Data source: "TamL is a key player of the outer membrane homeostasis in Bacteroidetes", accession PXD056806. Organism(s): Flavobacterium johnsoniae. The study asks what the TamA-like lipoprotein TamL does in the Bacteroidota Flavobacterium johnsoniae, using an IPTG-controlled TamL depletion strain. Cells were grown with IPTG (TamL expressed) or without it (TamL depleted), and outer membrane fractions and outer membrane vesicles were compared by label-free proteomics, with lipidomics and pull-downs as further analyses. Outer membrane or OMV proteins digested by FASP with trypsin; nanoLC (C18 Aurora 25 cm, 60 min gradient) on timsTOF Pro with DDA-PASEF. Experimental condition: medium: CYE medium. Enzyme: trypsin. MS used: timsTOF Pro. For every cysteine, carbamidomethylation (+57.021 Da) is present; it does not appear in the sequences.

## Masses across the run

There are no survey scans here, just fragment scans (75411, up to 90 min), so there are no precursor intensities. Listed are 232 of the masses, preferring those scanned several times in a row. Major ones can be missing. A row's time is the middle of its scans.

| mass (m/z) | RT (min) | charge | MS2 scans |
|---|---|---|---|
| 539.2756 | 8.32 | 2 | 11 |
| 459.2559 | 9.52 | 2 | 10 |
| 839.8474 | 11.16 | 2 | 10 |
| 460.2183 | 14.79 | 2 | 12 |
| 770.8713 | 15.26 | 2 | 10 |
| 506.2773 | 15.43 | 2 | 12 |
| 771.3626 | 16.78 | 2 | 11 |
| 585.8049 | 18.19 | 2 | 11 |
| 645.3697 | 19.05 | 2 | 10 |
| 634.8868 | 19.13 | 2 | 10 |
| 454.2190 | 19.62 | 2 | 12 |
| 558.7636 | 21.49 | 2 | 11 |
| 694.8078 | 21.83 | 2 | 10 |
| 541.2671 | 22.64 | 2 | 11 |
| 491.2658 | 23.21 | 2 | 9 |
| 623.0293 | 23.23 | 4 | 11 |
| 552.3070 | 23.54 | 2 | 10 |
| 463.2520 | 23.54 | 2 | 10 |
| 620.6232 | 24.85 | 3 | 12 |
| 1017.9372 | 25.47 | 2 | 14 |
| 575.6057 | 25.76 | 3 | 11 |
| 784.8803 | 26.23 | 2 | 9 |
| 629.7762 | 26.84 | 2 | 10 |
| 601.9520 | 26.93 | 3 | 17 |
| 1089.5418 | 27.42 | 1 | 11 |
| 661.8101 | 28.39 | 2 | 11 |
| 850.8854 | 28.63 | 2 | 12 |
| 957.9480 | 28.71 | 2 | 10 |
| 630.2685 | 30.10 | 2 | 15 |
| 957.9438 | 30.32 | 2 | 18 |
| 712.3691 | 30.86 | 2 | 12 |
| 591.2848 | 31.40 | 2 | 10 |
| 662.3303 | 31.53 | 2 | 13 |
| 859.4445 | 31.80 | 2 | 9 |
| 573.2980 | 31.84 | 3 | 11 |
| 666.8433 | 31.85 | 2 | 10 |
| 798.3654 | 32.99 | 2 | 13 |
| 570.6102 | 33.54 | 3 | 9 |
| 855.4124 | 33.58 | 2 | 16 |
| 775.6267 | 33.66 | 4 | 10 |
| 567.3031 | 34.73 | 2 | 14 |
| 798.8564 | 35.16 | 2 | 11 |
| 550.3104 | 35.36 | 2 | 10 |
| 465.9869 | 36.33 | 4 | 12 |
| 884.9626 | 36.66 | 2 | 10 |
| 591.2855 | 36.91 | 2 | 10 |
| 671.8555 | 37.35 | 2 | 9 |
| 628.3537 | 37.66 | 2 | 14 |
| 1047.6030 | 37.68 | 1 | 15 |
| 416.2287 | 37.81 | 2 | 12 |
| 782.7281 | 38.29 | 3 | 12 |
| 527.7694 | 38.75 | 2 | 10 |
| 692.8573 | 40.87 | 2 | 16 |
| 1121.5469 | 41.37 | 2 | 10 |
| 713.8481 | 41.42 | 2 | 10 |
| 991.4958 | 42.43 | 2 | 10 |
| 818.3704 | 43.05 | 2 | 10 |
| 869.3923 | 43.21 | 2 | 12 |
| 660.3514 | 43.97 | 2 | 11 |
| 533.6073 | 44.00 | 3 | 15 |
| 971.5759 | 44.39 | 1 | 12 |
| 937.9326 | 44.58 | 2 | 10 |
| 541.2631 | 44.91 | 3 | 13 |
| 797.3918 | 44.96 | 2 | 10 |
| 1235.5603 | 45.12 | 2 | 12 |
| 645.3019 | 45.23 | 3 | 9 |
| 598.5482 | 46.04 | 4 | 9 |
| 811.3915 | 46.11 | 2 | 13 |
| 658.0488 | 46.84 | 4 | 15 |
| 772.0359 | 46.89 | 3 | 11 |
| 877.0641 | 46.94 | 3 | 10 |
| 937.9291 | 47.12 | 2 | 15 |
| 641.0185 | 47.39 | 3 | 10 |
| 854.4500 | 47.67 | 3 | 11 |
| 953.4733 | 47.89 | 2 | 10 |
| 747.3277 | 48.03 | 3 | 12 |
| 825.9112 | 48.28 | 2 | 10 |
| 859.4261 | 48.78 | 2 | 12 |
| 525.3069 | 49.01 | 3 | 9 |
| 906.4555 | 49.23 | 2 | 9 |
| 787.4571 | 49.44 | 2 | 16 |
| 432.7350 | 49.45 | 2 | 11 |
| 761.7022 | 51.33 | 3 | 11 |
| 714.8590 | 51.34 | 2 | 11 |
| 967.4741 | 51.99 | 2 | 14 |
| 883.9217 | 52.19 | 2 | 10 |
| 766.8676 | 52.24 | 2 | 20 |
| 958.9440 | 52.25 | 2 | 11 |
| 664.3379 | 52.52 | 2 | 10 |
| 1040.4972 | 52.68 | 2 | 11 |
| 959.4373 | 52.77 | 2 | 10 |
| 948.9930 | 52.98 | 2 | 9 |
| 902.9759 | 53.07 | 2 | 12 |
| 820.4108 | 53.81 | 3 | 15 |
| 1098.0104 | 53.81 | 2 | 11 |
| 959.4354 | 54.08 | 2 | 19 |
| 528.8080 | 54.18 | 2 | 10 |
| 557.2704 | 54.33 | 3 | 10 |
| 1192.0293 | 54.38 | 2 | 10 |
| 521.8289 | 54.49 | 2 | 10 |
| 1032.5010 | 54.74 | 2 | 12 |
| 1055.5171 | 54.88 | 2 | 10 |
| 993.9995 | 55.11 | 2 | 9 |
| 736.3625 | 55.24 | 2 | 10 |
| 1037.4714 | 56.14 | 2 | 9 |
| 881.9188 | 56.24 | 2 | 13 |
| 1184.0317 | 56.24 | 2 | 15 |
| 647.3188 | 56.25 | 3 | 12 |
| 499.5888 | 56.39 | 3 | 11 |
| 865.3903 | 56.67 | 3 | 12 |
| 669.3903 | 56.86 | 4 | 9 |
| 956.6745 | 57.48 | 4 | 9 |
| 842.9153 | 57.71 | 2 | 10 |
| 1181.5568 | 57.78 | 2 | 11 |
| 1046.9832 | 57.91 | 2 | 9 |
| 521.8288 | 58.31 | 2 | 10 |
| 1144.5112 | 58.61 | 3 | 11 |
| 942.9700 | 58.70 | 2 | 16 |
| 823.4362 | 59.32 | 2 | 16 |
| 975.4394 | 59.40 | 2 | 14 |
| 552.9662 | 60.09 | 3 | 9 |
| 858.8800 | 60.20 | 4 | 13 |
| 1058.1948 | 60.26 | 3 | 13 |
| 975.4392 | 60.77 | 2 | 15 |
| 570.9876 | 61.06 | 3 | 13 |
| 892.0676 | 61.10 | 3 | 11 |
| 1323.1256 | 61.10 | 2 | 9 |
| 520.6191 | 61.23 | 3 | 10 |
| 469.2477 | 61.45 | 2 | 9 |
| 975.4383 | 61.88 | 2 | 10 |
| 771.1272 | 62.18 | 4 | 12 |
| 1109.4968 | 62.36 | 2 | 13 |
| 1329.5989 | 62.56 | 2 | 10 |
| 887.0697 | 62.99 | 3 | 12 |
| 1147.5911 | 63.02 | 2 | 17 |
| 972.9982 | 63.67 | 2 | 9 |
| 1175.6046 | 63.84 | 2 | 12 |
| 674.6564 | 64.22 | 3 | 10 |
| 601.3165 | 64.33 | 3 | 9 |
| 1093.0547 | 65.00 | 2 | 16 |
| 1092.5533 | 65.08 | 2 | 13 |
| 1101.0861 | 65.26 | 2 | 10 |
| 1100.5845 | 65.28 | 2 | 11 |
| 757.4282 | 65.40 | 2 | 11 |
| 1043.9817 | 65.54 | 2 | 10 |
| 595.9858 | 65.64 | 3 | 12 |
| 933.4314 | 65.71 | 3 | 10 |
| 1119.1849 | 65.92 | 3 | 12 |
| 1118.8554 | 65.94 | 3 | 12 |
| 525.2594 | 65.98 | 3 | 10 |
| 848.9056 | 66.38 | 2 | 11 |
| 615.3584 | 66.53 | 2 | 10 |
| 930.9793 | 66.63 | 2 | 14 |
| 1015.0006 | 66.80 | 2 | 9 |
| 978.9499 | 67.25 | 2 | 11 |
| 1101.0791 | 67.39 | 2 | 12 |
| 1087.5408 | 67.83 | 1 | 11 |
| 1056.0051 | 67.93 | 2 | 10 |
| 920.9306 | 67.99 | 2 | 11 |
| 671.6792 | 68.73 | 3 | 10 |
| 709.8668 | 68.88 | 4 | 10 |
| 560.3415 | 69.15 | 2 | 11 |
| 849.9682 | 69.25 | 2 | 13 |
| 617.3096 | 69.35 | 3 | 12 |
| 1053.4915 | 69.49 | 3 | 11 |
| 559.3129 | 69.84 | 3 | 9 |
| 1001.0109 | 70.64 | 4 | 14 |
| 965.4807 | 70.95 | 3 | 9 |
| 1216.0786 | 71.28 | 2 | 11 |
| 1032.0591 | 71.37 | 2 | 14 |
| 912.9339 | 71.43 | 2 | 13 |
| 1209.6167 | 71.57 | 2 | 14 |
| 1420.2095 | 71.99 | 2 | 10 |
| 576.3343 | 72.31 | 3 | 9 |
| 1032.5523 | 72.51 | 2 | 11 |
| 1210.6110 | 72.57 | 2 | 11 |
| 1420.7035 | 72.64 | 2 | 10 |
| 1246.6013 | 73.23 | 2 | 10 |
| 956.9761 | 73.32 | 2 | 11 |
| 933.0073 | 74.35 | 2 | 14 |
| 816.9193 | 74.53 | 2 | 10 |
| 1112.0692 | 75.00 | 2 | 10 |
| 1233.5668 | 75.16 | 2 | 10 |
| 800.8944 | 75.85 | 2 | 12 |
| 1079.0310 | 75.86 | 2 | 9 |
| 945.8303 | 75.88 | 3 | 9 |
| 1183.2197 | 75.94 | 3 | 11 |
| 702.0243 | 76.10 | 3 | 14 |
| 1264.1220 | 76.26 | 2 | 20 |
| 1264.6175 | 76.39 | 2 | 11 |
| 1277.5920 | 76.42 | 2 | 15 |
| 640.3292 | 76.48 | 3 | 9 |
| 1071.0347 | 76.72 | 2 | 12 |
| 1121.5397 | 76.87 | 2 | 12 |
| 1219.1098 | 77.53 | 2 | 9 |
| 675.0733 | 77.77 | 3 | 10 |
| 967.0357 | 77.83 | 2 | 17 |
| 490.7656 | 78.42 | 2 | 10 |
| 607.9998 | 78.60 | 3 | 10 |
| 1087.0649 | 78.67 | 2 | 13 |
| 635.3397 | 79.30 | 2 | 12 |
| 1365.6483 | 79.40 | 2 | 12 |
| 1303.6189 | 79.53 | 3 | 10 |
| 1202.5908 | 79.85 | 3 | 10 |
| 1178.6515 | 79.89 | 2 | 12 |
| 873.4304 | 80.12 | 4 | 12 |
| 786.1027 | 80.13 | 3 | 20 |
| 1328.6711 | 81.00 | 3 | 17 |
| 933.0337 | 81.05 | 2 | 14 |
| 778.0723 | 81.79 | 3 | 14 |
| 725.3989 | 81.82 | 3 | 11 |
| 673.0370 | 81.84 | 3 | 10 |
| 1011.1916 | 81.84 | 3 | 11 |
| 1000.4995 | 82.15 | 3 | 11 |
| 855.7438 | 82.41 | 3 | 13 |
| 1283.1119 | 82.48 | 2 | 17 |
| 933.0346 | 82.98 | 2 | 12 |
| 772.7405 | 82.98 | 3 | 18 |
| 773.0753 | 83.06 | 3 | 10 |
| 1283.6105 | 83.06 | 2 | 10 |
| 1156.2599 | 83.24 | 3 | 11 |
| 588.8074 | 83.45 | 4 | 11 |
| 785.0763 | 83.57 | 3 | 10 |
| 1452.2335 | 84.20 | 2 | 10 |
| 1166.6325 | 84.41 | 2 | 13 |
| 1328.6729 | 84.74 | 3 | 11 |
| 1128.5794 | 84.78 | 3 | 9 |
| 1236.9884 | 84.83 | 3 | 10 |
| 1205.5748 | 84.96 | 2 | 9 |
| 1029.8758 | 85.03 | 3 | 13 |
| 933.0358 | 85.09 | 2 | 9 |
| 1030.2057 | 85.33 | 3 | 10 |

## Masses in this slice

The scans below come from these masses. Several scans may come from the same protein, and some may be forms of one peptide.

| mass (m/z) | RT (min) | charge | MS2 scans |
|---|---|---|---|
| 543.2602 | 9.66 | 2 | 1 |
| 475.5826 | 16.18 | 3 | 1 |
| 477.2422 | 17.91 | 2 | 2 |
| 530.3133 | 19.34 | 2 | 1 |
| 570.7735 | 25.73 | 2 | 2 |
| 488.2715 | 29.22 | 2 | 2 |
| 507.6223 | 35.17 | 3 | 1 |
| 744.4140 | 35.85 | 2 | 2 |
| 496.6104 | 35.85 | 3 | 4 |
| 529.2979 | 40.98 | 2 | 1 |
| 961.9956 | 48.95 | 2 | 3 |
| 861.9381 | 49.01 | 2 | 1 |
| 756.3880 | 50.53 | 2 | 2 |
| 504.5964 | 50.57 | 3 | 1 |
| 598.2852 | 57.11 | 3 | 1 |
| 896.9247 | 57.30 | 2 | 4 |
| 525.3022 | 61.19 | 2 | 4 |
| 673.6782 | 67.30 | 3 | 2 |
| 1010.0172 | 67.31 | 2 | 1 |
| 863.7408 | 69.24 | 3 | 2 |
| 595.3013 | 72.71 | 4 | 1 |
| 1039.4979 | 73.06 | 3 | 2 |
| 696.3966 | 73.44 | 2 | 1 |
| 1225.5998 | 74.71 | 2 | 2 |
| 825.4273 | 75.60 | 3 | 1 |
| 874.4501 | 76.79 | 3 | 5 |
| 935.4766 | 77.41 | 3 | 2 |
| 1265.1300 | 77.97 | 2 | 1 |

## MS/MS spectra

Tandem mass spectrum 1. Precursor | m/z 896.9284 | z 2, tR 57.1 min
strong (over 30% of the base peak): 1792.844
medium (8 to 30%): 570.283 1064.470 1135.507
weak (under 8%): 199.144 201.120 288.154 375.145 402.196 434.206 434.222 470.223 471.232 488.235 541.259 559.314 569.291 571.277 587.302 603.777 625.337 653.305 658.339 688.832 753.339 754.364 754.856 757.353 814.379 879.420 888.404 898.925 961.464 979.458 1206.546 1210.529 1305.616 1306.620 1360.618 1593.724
Best candidate: SLSEAVAASYGWHGAMR
Match probability: 99%
From: Multifunctional fusion protein (secDF, Q5I6C2)
Peak annotations: 201.120: b2, 288.154: b3, 434.222: y4, 470.223: b5-H2O, 488.235: b5, 569.291: b6-H2O, 571.277: y5, 587.302: b6, 603.777: y11++, 653.305: y12++, 658.339: b7, 688.832: y13++, 753.339: y14++, 757.353: y6, 814.379: y7, 888.404: parent-NH3++, 961.464: b10-H2O, 979.458: b10, 1064.470: y9, 1135.507: y10, 1206.546: y11, 1305.616: y12, 1792.844: parent

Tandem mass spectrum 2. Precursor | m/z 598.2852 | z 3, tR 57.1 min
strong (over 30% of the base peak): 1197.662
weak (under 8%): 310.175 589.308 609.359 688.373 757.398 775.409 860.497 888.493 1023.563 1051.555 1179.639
Best candidate: SLSEAVAASYGWHGAMR
Match probability: 60%
From: Multifunctional fusion protein (secDF, Q5I6C2), if the peptide is right
Peak annotations: none made

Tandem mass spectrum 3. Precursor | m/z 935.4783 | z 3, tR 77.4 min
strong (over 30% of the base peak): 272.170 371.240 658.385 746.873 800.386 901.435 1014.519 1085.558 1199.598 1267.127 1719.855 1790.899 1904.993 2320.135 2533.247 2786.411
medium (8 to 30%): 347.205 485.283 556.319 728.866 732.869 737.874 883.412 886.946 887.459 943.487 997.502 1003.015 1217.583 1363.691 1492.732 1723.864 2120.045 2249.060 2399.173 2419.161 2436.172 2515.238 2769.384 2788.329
Best candidate: KFATPIFDGASLDEINALTDEANVPR
Match probability: 99%
From: DNA-directed RNA polymerase subunit beta (rpoB, A5FIJ3)
Peak annotations: 272.170: y2, 347.205: b3, 371.240: y3, 485.283: y4, 556.319: y5, 658.385: b6, 737.874: b14-H2O++, 746.873: b14++, 800.386: y7, 883.412: y8-H2O, 886.946: b17-H2O++, 901.435: y8, 943.487: b18-H2O++, 997.502: y9-NH3, 1003.015: b19++, 1014.519: y9, 1085.558: y10, 1199.598: y11, 1217.583: b23++, 1267.127: b24++, 1363.691: b13, 1492.732: b14, 1719.855: b16, 1790.899: b17, 2120.045: b20, 2249.060: b21, 2320.135: b22, 2515.238: b24-H2O, 2533.247: b24

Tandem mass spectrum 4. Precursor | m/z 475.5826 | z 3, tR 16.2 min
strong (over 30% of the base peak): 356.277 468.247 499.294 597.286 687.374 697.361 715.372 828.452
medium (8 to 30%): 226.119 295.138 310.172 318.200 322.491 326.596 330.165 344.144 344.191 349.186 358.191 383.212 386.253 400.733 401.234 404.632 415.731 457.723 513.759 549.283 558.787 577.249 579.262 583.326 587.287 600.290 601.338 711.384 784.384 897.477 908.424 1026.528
Best candidate: RKVDESIESAYK
Match probability: 90%
From: Multifunctional fusion protein (secDF, Q5I6C2)
Peak annotations: 310.172: y2, 330.165: internal-ESI, 344.144: internal-VDE, 349.186: b6-H2O++, 356.277: a3, 358.191: b6++, 468.247: y4, 499.294: b4, 513.759: b9-H2O++, 549.283: b10-H2O++, 597.286: y5, 687.374: a6, 697.361: b6-H2O, 715.372: b6, 828.452: b7, 908.424: y8-H2O, 1026.528: b9-H2O

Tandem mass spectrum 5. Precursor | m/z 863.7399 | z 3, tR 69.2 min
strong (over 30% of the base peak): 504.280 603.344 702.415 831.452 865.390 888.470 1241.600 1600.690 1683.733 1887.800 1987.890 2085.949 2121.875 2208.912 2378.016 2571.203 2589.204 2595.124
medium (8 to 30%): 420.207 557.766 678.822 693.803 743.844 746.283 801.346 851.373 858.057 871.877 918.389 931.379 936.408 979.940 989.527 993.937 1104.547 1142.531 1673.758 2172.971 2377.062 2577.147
Best candidate: VLNTWHEDFVDEDTGEVVSIER
Match probability: 99%
From: DNA-directed RNA polymerase subunit beta (rpoB, A5FIJ3)
Peak annotations: 504.280: y4, 603.344: y5, 678.822: b11++, 702.415: y6, 831.452: y7, 851.373: b14++, 858.057: parent-NH3+++, 888.470: y8, 979.940: y17-NH3++, 989.527: y9, 993.937: b17++, 1104.547: y10, 1142.531: b9, 1241.600: b10, 1600.690: b13, 1683.733: b14-H2O, 1887.800: b16, 2085.949: b18, 2172.971: b19, 2377.062: y20, 2589.204: parent

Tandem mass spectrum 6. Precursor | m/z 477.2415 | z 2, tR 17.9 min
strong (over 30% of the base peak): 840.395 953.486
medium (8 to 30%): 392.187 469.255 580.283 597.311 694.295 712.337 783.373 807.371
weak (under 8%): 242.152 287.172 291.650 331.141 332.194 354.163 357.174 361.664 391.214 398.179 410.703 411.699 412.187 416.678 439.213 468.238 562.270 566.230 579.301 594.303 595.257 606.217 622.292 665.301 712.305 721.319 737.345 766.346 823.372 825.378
Best candidate: LGADQHNAK
Match probability: 99%
From: Multifunctional fusion protein (secDF, Q5I6C2)
Peak annotations: 242.152: b3, 332.194: y3, 357.174: b4, 392.187: y7++, 411.699: y8-H2O++, 412.187: y8-NH3++, 468.238: parent-H2O++, 469.255: y4, 580.283: y5-NH3, 594.303: a6, 597.311: y5, 622.292: b6, 712.337: y6, 766.346: y7-NH3, 783.373: y7, 807.371: b8, 823.372: y8-NH3, 840.395: y8, 953.486: parent

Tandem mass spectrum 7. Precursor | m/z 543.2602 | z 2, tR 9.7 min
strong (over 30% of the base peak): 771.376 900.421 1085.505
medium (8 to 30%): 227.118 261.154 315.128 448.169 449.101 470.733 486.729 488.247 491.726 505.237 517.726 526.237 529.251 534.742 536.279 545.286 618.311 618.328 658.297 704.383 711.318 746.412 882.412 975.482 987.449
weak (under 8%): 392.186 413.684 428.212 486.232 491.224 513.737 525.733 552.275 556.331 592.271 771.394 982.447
Best candidate: NAELEHMNK
Match probability: 90%
From: histidine kinase (Fjoh_4842, A5FAC0)
Peak annotations: 261.154: y2, 315.128: b3, 428.212: b4, 486.232: y8++, 529.251: y4, 534.742: parent-NH3++, 658.297: y5, 771.376: y6, 882.412: y7-H2O, 900.421: y7, 1085.505: parent

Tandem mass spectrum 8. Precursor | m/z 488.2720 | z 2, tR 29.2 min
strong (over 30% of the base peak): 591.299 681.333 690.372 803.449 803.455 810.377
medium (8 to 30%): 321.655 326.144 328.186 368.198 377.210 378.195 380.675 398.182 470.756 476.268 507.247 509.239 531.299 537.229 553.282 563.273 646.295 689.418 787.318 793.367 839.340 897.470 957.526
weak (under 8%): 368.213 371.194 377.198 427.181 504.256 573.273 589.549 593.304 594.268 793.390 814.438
Best candidate: ATIVDVTEK
Match probability: 99%
From: histidine kinase (Fjoh_4842, A5FAC0)
Peak annotations: 328.186: internal-IVD, 377.198: y3, 476.268: y4, 591.299: y5, 690.372: y6, 803.449: y7

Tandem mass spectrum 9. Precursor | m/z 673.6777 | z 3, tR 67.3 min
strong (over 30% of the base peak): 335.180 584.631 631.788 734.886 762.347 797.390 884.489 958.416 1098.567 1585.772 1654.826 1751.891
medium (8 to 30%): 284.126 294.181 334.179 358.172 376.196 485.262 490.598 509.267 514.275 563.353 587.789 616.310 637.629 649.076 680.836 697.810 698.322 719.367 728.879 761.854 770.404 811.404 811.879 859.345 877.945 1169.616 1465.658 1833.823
Best candidate: VYAVMNTAADVTDLHLASK
Match probability: 60%
From: histidine kinase (Fjoh_4842, A5FAC0), if the peptide is right
Peak annotations: 334.179: b3, 719.367: y14-H2O++, 762.347: b7-NH3, 884.489: y8, 1098.567: y10, 1169.616: y11

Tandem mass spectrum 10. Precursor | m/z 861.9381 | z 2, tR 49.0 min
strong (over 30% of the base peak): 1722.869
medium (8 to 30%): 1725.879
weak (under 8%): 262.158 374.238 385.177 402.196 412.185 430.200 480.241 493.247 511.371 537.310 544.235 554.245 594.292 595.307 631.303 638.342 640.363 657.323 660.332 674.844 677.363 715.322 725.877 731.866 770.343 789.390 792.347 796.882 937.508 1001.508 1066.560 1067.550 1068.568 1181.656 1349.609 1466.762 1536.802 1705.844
Best candidate: ADATANLEGNKTYLNK
Match probability: 99%
From: Multifunctional fusion protein (secDF, Q5I6C2)
Peak annotations: 374.238: y3, 402.196: a5, 412.185: b5-H2O, 430.200: b5, 537.310: y4, 544.235: b6, 638.342: y5, 657.323: b7, 731.866: b14++, 937.508: y8, 1066.560: y9, 1349.609: b13, 1536.802: y14, 1722.869: parent

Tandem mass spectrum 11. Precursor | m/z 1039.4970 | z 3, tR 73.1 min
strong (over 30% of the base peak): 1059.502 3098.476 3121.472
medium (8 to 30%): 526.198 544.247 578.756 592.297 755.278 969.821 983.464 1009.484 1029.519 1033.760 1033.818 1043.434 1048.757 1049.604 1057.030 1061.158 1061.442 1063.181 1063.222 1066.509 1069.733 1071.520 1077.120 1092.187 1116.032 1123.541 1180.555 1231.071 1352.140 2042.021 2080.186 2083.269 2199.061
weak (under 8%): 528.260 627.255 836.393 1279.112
Best candidate: LGNEELTNDIPNVSEEATKDLDENGMIR
Match probability: 60%
From: DNA-directed RNA polymerase subunit beta (rpoB, A5FIJ3), if the peptide is right
Peak annotations: 1009.484: y18++, 1033.818: parent-NH3+++, 1057.030: y19-H2O++, 1123.541: y20++, 1180.555: y21++, 1231.071: y22++, 1279.112: y23-NH3++, 1352.140: y24++

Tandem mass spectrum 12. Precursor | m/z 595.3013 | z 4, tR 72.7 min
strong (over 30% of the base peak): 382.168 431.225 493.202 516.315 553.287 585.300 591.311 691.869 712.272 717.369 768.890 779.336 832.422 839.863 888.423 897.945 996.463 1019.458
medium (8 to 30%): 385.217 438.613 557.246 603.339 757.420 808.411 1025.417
Best candidate: VVRDDIFTSIHVDDYSLEVR
Match probability: 60%
From: DNA-directed RNA polymerase subunit beta (rpoB, A5FIJ3), if the peptide is right
Peak annotations: 385.217: y3-H2O, 516.315: y4, 585.300: b5, 603.339: y5, 691.869: b12++, 888.423: b15++, 996.463: y8

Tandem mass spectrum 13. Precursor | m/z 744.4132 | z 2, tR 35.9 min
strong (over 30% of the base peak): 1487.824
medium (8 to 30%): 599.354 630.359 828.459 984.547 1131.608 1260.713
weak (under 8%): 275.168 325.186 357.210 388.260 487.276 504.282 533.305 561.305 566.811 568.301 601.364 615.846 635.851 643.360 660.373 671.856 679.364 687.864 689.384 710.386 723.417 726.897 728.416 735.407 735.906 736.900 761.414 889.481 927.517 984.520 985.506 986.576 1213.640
Best candidate: IDKFGVTQPNIQK
Match probability: 99%
From: Multifunctional fusion protein (secDF, Q5I6C2)
Peak annotations: 275.168: y2, 325.186: internal-PNI, 357.210: b3, 388.260: y3, 504.282: b4, 533.305: a5, 561.305: b5, 599.354: y5, 630.359: y11++, 660.373: b6, 679.364: y12-NH3++, 687.864: y12++, 710.386: y6-NH3, 735.407: parent-H2O++, 735.906: parent-NH3++, 761.414: b7, 828.459: y7, 889.481: b8, 927.517: y8, 984.547: y9, 1131.608: y10, 1213.640: b11, 1487.824: parent

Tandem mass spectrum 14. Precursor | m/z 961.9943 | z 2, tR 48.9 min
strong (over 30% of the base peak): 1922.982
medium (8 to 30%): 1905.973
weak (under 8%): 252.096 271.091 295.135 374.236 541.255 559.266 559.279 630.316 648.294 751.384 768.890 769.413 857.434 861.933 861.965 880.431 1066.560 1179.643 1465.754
Compared with scan 10, this peptide measures about 200.11 Da heavier. The peaks in common include that scan's y3 and y9. Moved by the same mass: scan 10's b5 to 630.316 (b7 here), b7 to 857.434 (b9 here).
Best candidate: SLADATANLEGNKTYLNK
Match probability: 90%
From: Multifunctional fusion protein (secDF, Q5I6C2)
Peak annotations: 374.236: y3, 541.255: b6-H2O, 559.266: b6, 630.316: b7, 768.890: y14++, 857.434: b9, 861.933: y16++, 880.431: b17-NH3++, 1066.560: y9, 1179.643: y10, 1465.754: y13, 1922.982: parent

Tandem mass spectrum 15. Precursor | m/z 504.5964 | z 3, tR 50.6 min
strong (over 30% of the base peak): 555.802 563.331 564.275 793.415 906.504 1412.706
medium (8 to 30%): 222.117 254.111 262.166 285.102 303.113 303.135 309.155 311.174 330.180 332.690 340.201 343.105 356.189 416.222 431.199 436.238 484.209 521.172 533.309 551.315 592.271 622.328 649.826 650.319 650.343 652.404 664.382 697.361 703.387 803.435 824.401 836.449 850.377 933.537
Best candidate: VNGMGFIETPYRK
Match probability: 99%
From: DNA-directed RNA polymerase subunit beta (rpoB, A5FIJ3)
Peak annotations: 254.111: b3-NH3, 303.113: internal-NGM, 332.690: y5++, 555.802: y9++, 563.331: y4, 649.826: y11++, 664.382: y5, 793.415: y6, 906.504: y7, 1412.706: y12

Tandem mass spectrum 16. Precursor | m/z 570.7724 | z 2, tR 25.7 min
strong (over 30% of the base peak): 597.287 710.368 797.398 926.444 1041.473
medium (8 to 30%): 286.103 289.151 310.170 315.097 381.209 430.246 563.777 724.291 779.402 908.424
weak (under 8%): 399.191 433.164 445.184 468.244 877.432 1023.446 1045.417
Best candidate: VDESIESAYK
Match probability: 99%
From: Multifunctional fusion protein (secDF, Q5I6C2)
Peak annotations: 381.209: y3, 468.244: y4, 597.287: y5, 710.368: y6, 779.402: y7-H2O, 797.398: y7, 908.424: y8-H2O, 926.444: y8, 1023.446: y9-H2O, 1041.473: y9

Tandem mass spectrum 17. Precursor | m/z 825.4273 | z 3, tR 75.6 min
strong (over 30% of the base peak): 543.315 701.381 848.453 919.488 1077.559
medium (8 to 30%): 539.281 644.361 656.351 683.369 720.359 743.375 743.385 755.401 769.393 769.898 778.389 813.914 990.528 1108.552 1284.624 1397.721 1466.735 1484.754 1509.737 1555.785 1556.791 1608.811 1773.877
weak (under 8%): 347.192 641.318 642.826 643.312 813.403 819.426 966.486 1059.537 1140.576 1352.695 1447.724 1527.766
Best candidate: EKPIDATVVSDELSAAFGTPVEAK
Match probability: 90%
From: Multifunctional fusion protein (secDF, Q5I6C2)
Peak annotations: 347.192: y3, 539.281: y11++, 543.315: y5, 642.826: b12++, 644.361: y6, 683.369: y7-H2O, 701.381: y7, 755.401: b7, 769.393: b15-H2O++, 769.898: b15-H2O++ M+1, 778.389: b15++, 813.914: b16++, 819.426: parent-H2O+++, 848.453: y8, 919.488: y9, 966.486: b19++, 990.528: y10, 1059.537: y11-H2O, 1077.559: y11, 1284.624: b12, 1397.721: b13, 1466.735: b14-H2O, 1484.754: b14, 1555.785: b15, 1556.791: b15 M+1, 1608.811: b16-H2O, 1773.877: b17

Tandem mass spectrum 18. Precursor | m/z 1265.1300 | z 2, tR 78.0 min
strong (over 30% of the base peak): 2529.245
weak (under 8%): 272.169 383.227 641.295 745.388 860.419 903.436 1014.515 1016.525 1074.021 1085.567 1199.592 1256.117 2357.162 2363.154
Against scan 3, the neutral mass is about 275.17 Da lighter. Recurring here: scan 3's y2, y9, y10 and y11. Shifted by that mass: scan 3's b6 to 383.227 (b4 here).
Best candidate: ATPIFDGASLDEINALTDEANVPR
Match probability: 90%
From: DNA-directed RNA polymerase subunit beta (rpoB, A5FIJ3)
Peak annotations: 272.169: y2, 383.227: b4, 860.419: b9, 1014.515: y9, 1074.021: y20++, 1085.567: y10, 1199.592: y11, 1256.117: parent-H2O++, 2357.162: y22, 2529.245: parent

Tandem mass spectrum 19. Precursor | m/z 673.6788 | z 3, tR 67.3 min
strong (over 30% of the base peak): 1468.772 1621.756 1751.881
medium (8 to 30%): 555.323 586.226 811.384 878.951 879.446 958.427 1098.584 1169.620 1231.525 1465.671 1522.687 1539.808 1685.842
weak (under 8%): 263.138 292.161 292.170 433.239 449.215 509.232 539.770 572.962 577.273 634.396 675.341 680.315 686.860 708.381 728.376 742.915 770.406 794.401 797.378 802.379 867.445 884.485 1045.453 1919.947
Best candidate: VYAVMNTAADVTDLHLASK
Match probability: 99%
From: histidine kinase (Fjoh_4842, A5FAC0)
Peak annotations: 263.138: b2, 433.239: b4, 555.323: y5, 728.376: y14++, 867.445: y8-NH3, 878.951: y17++, 879.446: y17++ M+1, 884.485: y8, 1098.584: y10, 1169.620: y11, 1685.842: y16, 1919.947: y18

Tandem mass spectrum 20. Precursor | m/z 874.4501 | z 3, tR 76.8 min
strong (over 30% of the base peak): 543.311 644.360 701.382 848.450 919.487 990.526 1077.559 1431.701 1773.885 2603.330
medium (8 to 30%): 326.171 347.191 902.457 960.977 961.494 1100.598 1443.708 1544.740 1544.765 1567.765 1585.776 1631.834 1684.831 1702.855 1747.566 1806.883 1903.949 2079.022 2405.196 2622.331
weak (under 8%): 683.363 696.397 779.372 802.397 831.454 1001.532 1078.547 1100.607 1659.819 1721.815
Relative to scan 17, this peptide measures about 147.07 Da heavier. Shared peaks include that scan's y3, y5, y6, y7, y8, y9, y10 and y11. Shifted by that mass: scan 17's b7 to 902.457 (b8 here), b12 to 1431.701 (b13 here), b13 to 1544.765 (b14 here), b14 to 1631.834 (b15 here), b15 to 1702.855 (b16 here).
Best candidate: FEKPIDATVVSDELSAAFGTPVEAK
Match probability: 99%
From: Multifunctional fusion protein (secDF, Q5I6C2)
Peak annotations: 326.171: internal-PID, 347.191: y3, 543.311: y5, 644.360: y6, 683.363: y7-H2O, 701.382: y7, 802.397: y16-NH3++, 848.450: y8, 902.457: b8, 919.487: y9, 960.977: b18++, 990.526: y10, 1001.532: b9, 1077.559: y11, 1100.598: b10, 1431.701: b13, 1544.765: b14, 1631.834: b15, 1684.831: b16-H2O, 1702.855: b16, 1773.885: b17, 1903.949: b18-NH3, 2079.022: b20

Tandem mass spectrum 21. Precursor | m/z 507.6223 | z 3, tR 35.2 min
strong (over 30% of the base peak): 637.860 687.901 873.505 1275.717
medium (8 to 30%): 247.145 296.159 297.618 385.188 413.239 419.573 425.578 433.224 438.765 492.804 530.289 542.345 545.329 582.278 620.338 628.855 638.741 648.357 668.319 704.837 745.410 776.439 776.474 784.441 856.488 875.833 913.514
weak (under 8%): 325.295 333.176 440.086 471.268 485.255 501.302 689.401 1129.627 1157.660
Best candidate: FVWSKPTTIKDAK
Match probability: 99%
From: Multifunctional fusion protein (secDF, Q5I6C2)
Peak annotations: 247.145: b2, 333.176: y3, 413.239: internal-PTTI, 425.578: y11+++, 433.224: b3, 501.302: y9++, 628.855: y11-H2O++, 637.860: y11++, 648.357: b5, 745.410: b6, 776.439: y7, 856.488: y8-NH3, 873.505: y8

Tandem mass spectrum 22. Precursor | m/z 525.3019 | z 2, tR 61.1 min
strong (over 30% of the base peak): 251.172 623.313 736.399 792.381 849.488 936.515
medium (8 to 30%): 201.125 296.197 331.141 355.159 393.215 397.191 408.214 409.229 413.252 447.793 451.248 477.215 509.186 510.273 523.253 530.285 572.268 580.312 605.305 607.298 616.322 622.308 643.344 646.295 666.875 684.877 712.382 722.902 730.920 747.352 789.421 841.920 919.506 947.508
Best candidate: ISIIN[Deamidated]TLM[Oxidation]K
Match probability: 95%
From: Non-specific serine/threonine protein kinase (Fjoh_1760, A5FJ22)
Peak annotations: 201.125: b2, 296.197: b3-H2O, 605.305: y5-H2O, 623.313: y5, 736.399: y6, 849.488: y7, 936.515: y8

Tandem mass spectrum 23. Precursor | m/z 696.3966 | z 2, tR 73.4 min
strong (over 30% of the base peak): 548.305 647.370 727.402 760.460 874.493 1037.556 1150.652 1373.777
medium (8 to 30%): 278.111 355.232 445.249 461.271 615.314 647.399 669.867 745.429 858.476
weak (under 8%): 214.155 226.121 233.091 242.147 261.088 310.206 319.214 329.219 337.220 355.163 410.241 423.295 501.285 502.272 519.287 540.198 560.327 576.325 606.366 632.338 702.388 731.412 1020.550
Best candidate: QLLYNLVSNSLK
Match probability: 99%
From: histidine kinase (Fjoh_4842, A5FAC0)
Peak annotations: 214.155: a2, 242.147: b2, 278.111: internal-YN, 329.219: y3-H2O, 337.220: b3-H2O, 355.232: b3, 461.271: y4, 519.287: y9++, 548.305: y5, 615.314: b5-NH3, 632.338: b5, 647.370: y6, 727.402: b6-H2O, 745.429: b6, 760.460: y7, 874.493: y8, 1020.550: y9-NH3, 1037.556: y9, 1150.652: y10

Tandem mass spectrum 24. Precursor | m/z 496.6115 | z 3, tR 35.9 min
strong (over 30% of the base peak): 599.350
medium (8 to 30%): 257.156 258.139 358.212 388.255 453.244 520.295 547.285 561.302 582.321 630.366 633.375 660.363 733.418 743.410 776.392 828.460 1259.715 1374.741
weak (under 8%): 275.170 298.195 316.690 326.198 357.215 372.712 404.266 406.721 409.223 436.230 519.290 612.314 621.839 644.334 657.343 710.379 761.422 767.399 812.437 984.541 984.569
The same neutral mass as scan 13, in a different charge state and at about the same time. The peaks in common include scan 13's b6, b7, y2, y3, y5, y7, y9 and y11++.
Best candidate: IDKFGVTQPNIQK
Match probability: 99%
From: Multifunctional fusion protein (secDF, Q5I6C2)
Peak annotations: 275.170: y2, 357.215: b3, 388.255: y3, 436.230: b8-H2O++, 453.244: internal-QPNI, 561.302: b5, 582.321: y5-NH3, 599.350: y5, 621.839: y11-NH3++, 630.366: y11++, 660.363: b6, 710.379: y6-NH3, 743.410: b7-H2O, 761.422: b7, 828.460: y7, 984.541: y9, 1259.715: y11, 1374.741: y12

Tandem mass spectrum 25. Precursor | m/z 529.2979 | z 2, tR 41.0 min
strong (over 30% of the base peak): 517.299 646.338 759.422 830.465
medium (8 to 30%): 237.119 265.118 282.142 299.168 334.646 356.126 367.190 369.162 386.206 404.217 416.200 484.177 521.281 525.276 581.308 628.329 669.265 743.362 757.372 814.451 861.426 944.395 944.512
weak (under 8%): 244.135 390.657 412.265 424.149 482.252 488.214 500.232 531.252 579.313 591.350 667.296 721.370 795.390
Best candidate: LNALELEQK
Match probability: 99%
From: histidine kinase (Fjoh_4842, A5FAC0)
Peak annotations: 282.142: b3-NH3, 299.168: b3, 386.206: y3-H2O, 404.217: y3, 517.299: y4, 628.329: y5-H2O, 646.338: y5, 759.422: y6, 830.465: y7, 944.512: y8

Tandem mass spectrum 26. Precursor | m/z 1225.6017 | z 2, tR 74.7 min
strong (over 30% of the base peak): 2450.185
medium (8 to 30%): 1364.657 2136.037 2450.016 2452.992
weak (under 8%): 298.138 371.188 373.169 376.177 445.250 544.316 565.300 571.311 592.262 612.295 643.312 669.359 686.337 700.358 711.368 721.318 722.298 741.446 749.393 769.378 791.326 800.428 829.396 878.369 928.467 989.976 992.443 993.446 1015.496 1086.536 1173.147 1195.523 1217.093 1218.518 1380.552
Best candidate: VTDGVVDLESAPIYLSAEEEEGK
Match probability: 90%
From: DNA-directed RNA polymerase subunit beta (rpoB, A5FIJ3)
Peak annotations: 298.138: b3-H2O, 373.169: b4, 571.311: b6, 686.337: b7, 791.326: y7, 878.369: y8, 928.467: b9, 989.976: y18++, 1015.496: b10, 1086.536: b11, 1217.093: parent-NH3++, 1364.657: y12, 2450.185: parent

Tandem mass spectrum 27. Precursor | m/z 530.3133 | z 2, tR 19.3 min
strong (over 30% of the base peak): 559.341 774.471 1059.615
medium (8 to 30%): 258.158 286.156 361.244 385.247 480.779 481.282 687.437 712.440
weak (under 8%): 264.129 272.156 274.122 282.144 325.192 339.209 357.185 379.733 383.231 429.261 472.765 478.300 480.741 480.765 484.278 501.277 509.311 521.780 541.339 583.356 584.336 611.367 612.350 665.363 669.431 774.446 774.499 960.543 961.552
Best candidate: VWSKPTTIK
Match probability: 99%
From: Multifunctional fusion protein (secDF, Q5I6C2)
Peak annotations: 258.158: a2, 286.156: b2, 361.244: y3, 480.779: y8++, 501.277: b4, 541.339: y5-H2O, 559.341: y5, 669.431: y6-H2O, 687.437: y6, 774.471: y7, 960.543: y8, 1059.615: parent

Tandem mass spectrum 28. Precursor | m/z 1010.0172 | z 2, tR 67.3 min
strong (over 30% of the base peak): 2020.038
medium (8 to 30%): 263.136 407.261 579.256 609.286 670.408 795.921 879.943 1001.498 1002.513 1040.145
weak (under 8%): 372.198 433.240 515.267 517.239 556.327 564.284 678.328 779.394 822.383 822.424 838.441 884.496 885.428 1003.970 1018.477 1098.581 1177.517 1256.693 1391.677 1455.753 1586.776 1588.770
Same neutral mass as scan 19, at another charge and at about the same time. Shared peaks include scan 19's b2, b4, y8 and y10.
Best candidate: VYAVMNTAADVTDLHLASK
Match probability: 90%
From: histidine kinase (Fjoh_4842, A5FAC0)
Peak annotations: 263.136: b2, 433.240: b4, 564.284: b5, 678.328: b6, 884.496: y8, 1001.498: parent-NH3++, 1018.477: b10-H2O, 1098.581: y10, 1455.753: y14, 1586.776: y15

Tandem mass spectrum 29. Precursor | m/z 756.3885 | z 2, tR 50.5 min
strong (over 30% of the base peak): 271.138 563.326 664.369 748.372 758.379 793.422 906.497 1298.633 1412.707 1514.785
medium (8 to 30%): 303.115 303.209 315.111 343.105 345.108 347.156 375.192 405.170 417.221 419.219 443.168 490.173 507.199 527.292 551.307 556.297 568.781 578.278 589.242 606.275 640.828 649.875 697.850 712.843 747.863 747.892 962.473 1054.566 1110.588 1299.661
Same neutral mass as scan 15, in a different charge state and at about the same time. Shared peaks include that scan's y4, y5, y6, y7 and y12.
Best candidate: VNGMGFIETPYRK
Match probability: 99%
From: DNA-directed RNA polymerase subunit beta (rpoB, A5FIJ3)
Peak annotations: 271.138: b3, 303.209: y2, 417.221: internal-PYR, 527.292: y8++, 563.326: y4, 589.242: b6-NH3, 606.275: b6, 640.828: y11-H2O++, 664.369: y5, 697.850: y12-H2O++, 747.863: parent-NH3++, 793.422: y6, 906.497: y7, 1110.588: y9, 1298.633: y11, 1412.707: y12

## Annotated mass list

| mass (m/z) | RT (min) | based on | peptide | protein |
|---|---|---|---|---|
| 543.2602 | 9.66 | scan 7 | NAELEHMNK | histidine kinase (A5FAC0) |
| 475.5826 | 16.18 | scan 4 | RKVDESIESAYK | secDF |
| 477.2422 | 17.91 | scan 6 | LGADQHNAK | secDF |
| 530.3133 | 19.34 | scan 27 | VWSKPTTIK | secDF |
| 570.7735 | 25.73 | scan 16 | VDESIESAYK | secDF |
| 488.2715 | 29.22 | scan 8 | ATIVDVTEK | histidine kinase (A5FAC0) |
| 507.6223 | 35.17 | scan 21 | FVWSKPTTIKDAK | secDF |
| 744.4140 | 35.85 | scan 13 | IDKFGVTQPNIQK | secDF |
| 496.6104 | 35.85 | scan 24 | IDKFGVTQPNIQK | secDF |
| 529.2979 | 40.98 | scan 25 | LNALELEQK | histidine kinase (A5FAC0) |
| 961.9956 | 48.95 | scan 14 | SLADATANLEGNKTYLNK | secDF |
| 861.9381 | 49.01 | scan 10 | ADATANLEGNKTYLNK | secDF |
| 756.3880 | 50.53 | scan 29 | VNGMGFIETPYRK | rpoB |
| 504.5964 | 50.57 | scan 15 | VNGMGFIETPYRK | rpoB |
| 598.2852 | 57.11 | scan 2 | SLSEAVAASYGWHGAMR (uncertain) | secDF, if the peptide is right |
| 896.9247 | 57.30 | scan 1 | SLSEAVAASYGWHGAMR | secDF |
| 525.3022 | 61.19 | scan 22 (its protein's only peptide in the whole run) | ISIIN[Deamidated]TLM[Oxidation]K | Non-specific serine/threonine protein kinase (A5FJ22) (rests on one peptide) |
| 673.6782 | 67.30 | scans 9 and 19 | VYAVMNTAADVTDLHLASK | histidine kinase (A5FAC0) |
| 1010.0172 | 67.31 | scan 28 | VYAVMNTAADVTDLHLASK | histidine kinase (A5FAC0) |
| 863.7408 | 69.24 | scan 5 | VLNTWHEDFVDEDTGEVVSIER | rpoB |
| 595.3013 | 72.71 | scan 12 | VVRDDIFTSIHVDDYSLEVR (uncertain) | rpoB, if the peptide is right |
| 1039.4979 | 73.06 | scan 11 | LGNEELTNDIPNVSEEATKDLDENGMIR (uncertain) | rpoB, if the peptide is right |
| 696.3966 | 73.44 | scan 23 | QLLYNLVSNSLK | histidine kinase (A5FAC0) |
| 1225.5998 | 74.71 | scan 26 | VTDGVVDLESAPIYLSAEEEEGK | rpoB |
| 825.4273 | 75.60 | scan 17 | EKPIDATVVSDELSAAFGTPVEAK | secDF |
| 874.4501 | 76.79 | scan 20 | FEKPIDATVVSDELSAAFGTPVEAK | secDF |
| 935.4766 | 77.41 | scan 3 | KFATPIFDGASLDEINALTDEANVPR | rpoB |
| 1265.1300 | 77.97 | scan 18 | ATPIFDGASLDEINALTDEANVPR | rpoB |

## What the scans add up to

- Scans 1, 4, 6, 10, 13, 14, 16, 17, 20, 21, 24 and 27: 11 peptides of Multifunctional fusion protein (secDF, Q5I6C2). These scans cover residues 113-130, 177-188, 194-206, 334-355, 577-593 and 715-739 of its 991 residues. Scan 2 may belong here too.
- Scans 3, 5, 15, 18, 26 and 29: 5 peptides of DNA-directed RNA polymerase subunit beta (rpoB, A5FIJ3). These scans cover residues 244-265, 541-576 and 1110-1135 of its 1270 residues. Scans 11 and 12 may belong here too.
- Scans 7, 8, 19, 23, 25 and 28: 5 peptides of histidine kinase (Fjoh_4842, A5FAC0). These scans cover residues 407-425, 801-809, 1088-1105 and 1222-1233 of its 1339 residues. Scan 9 may belong here too.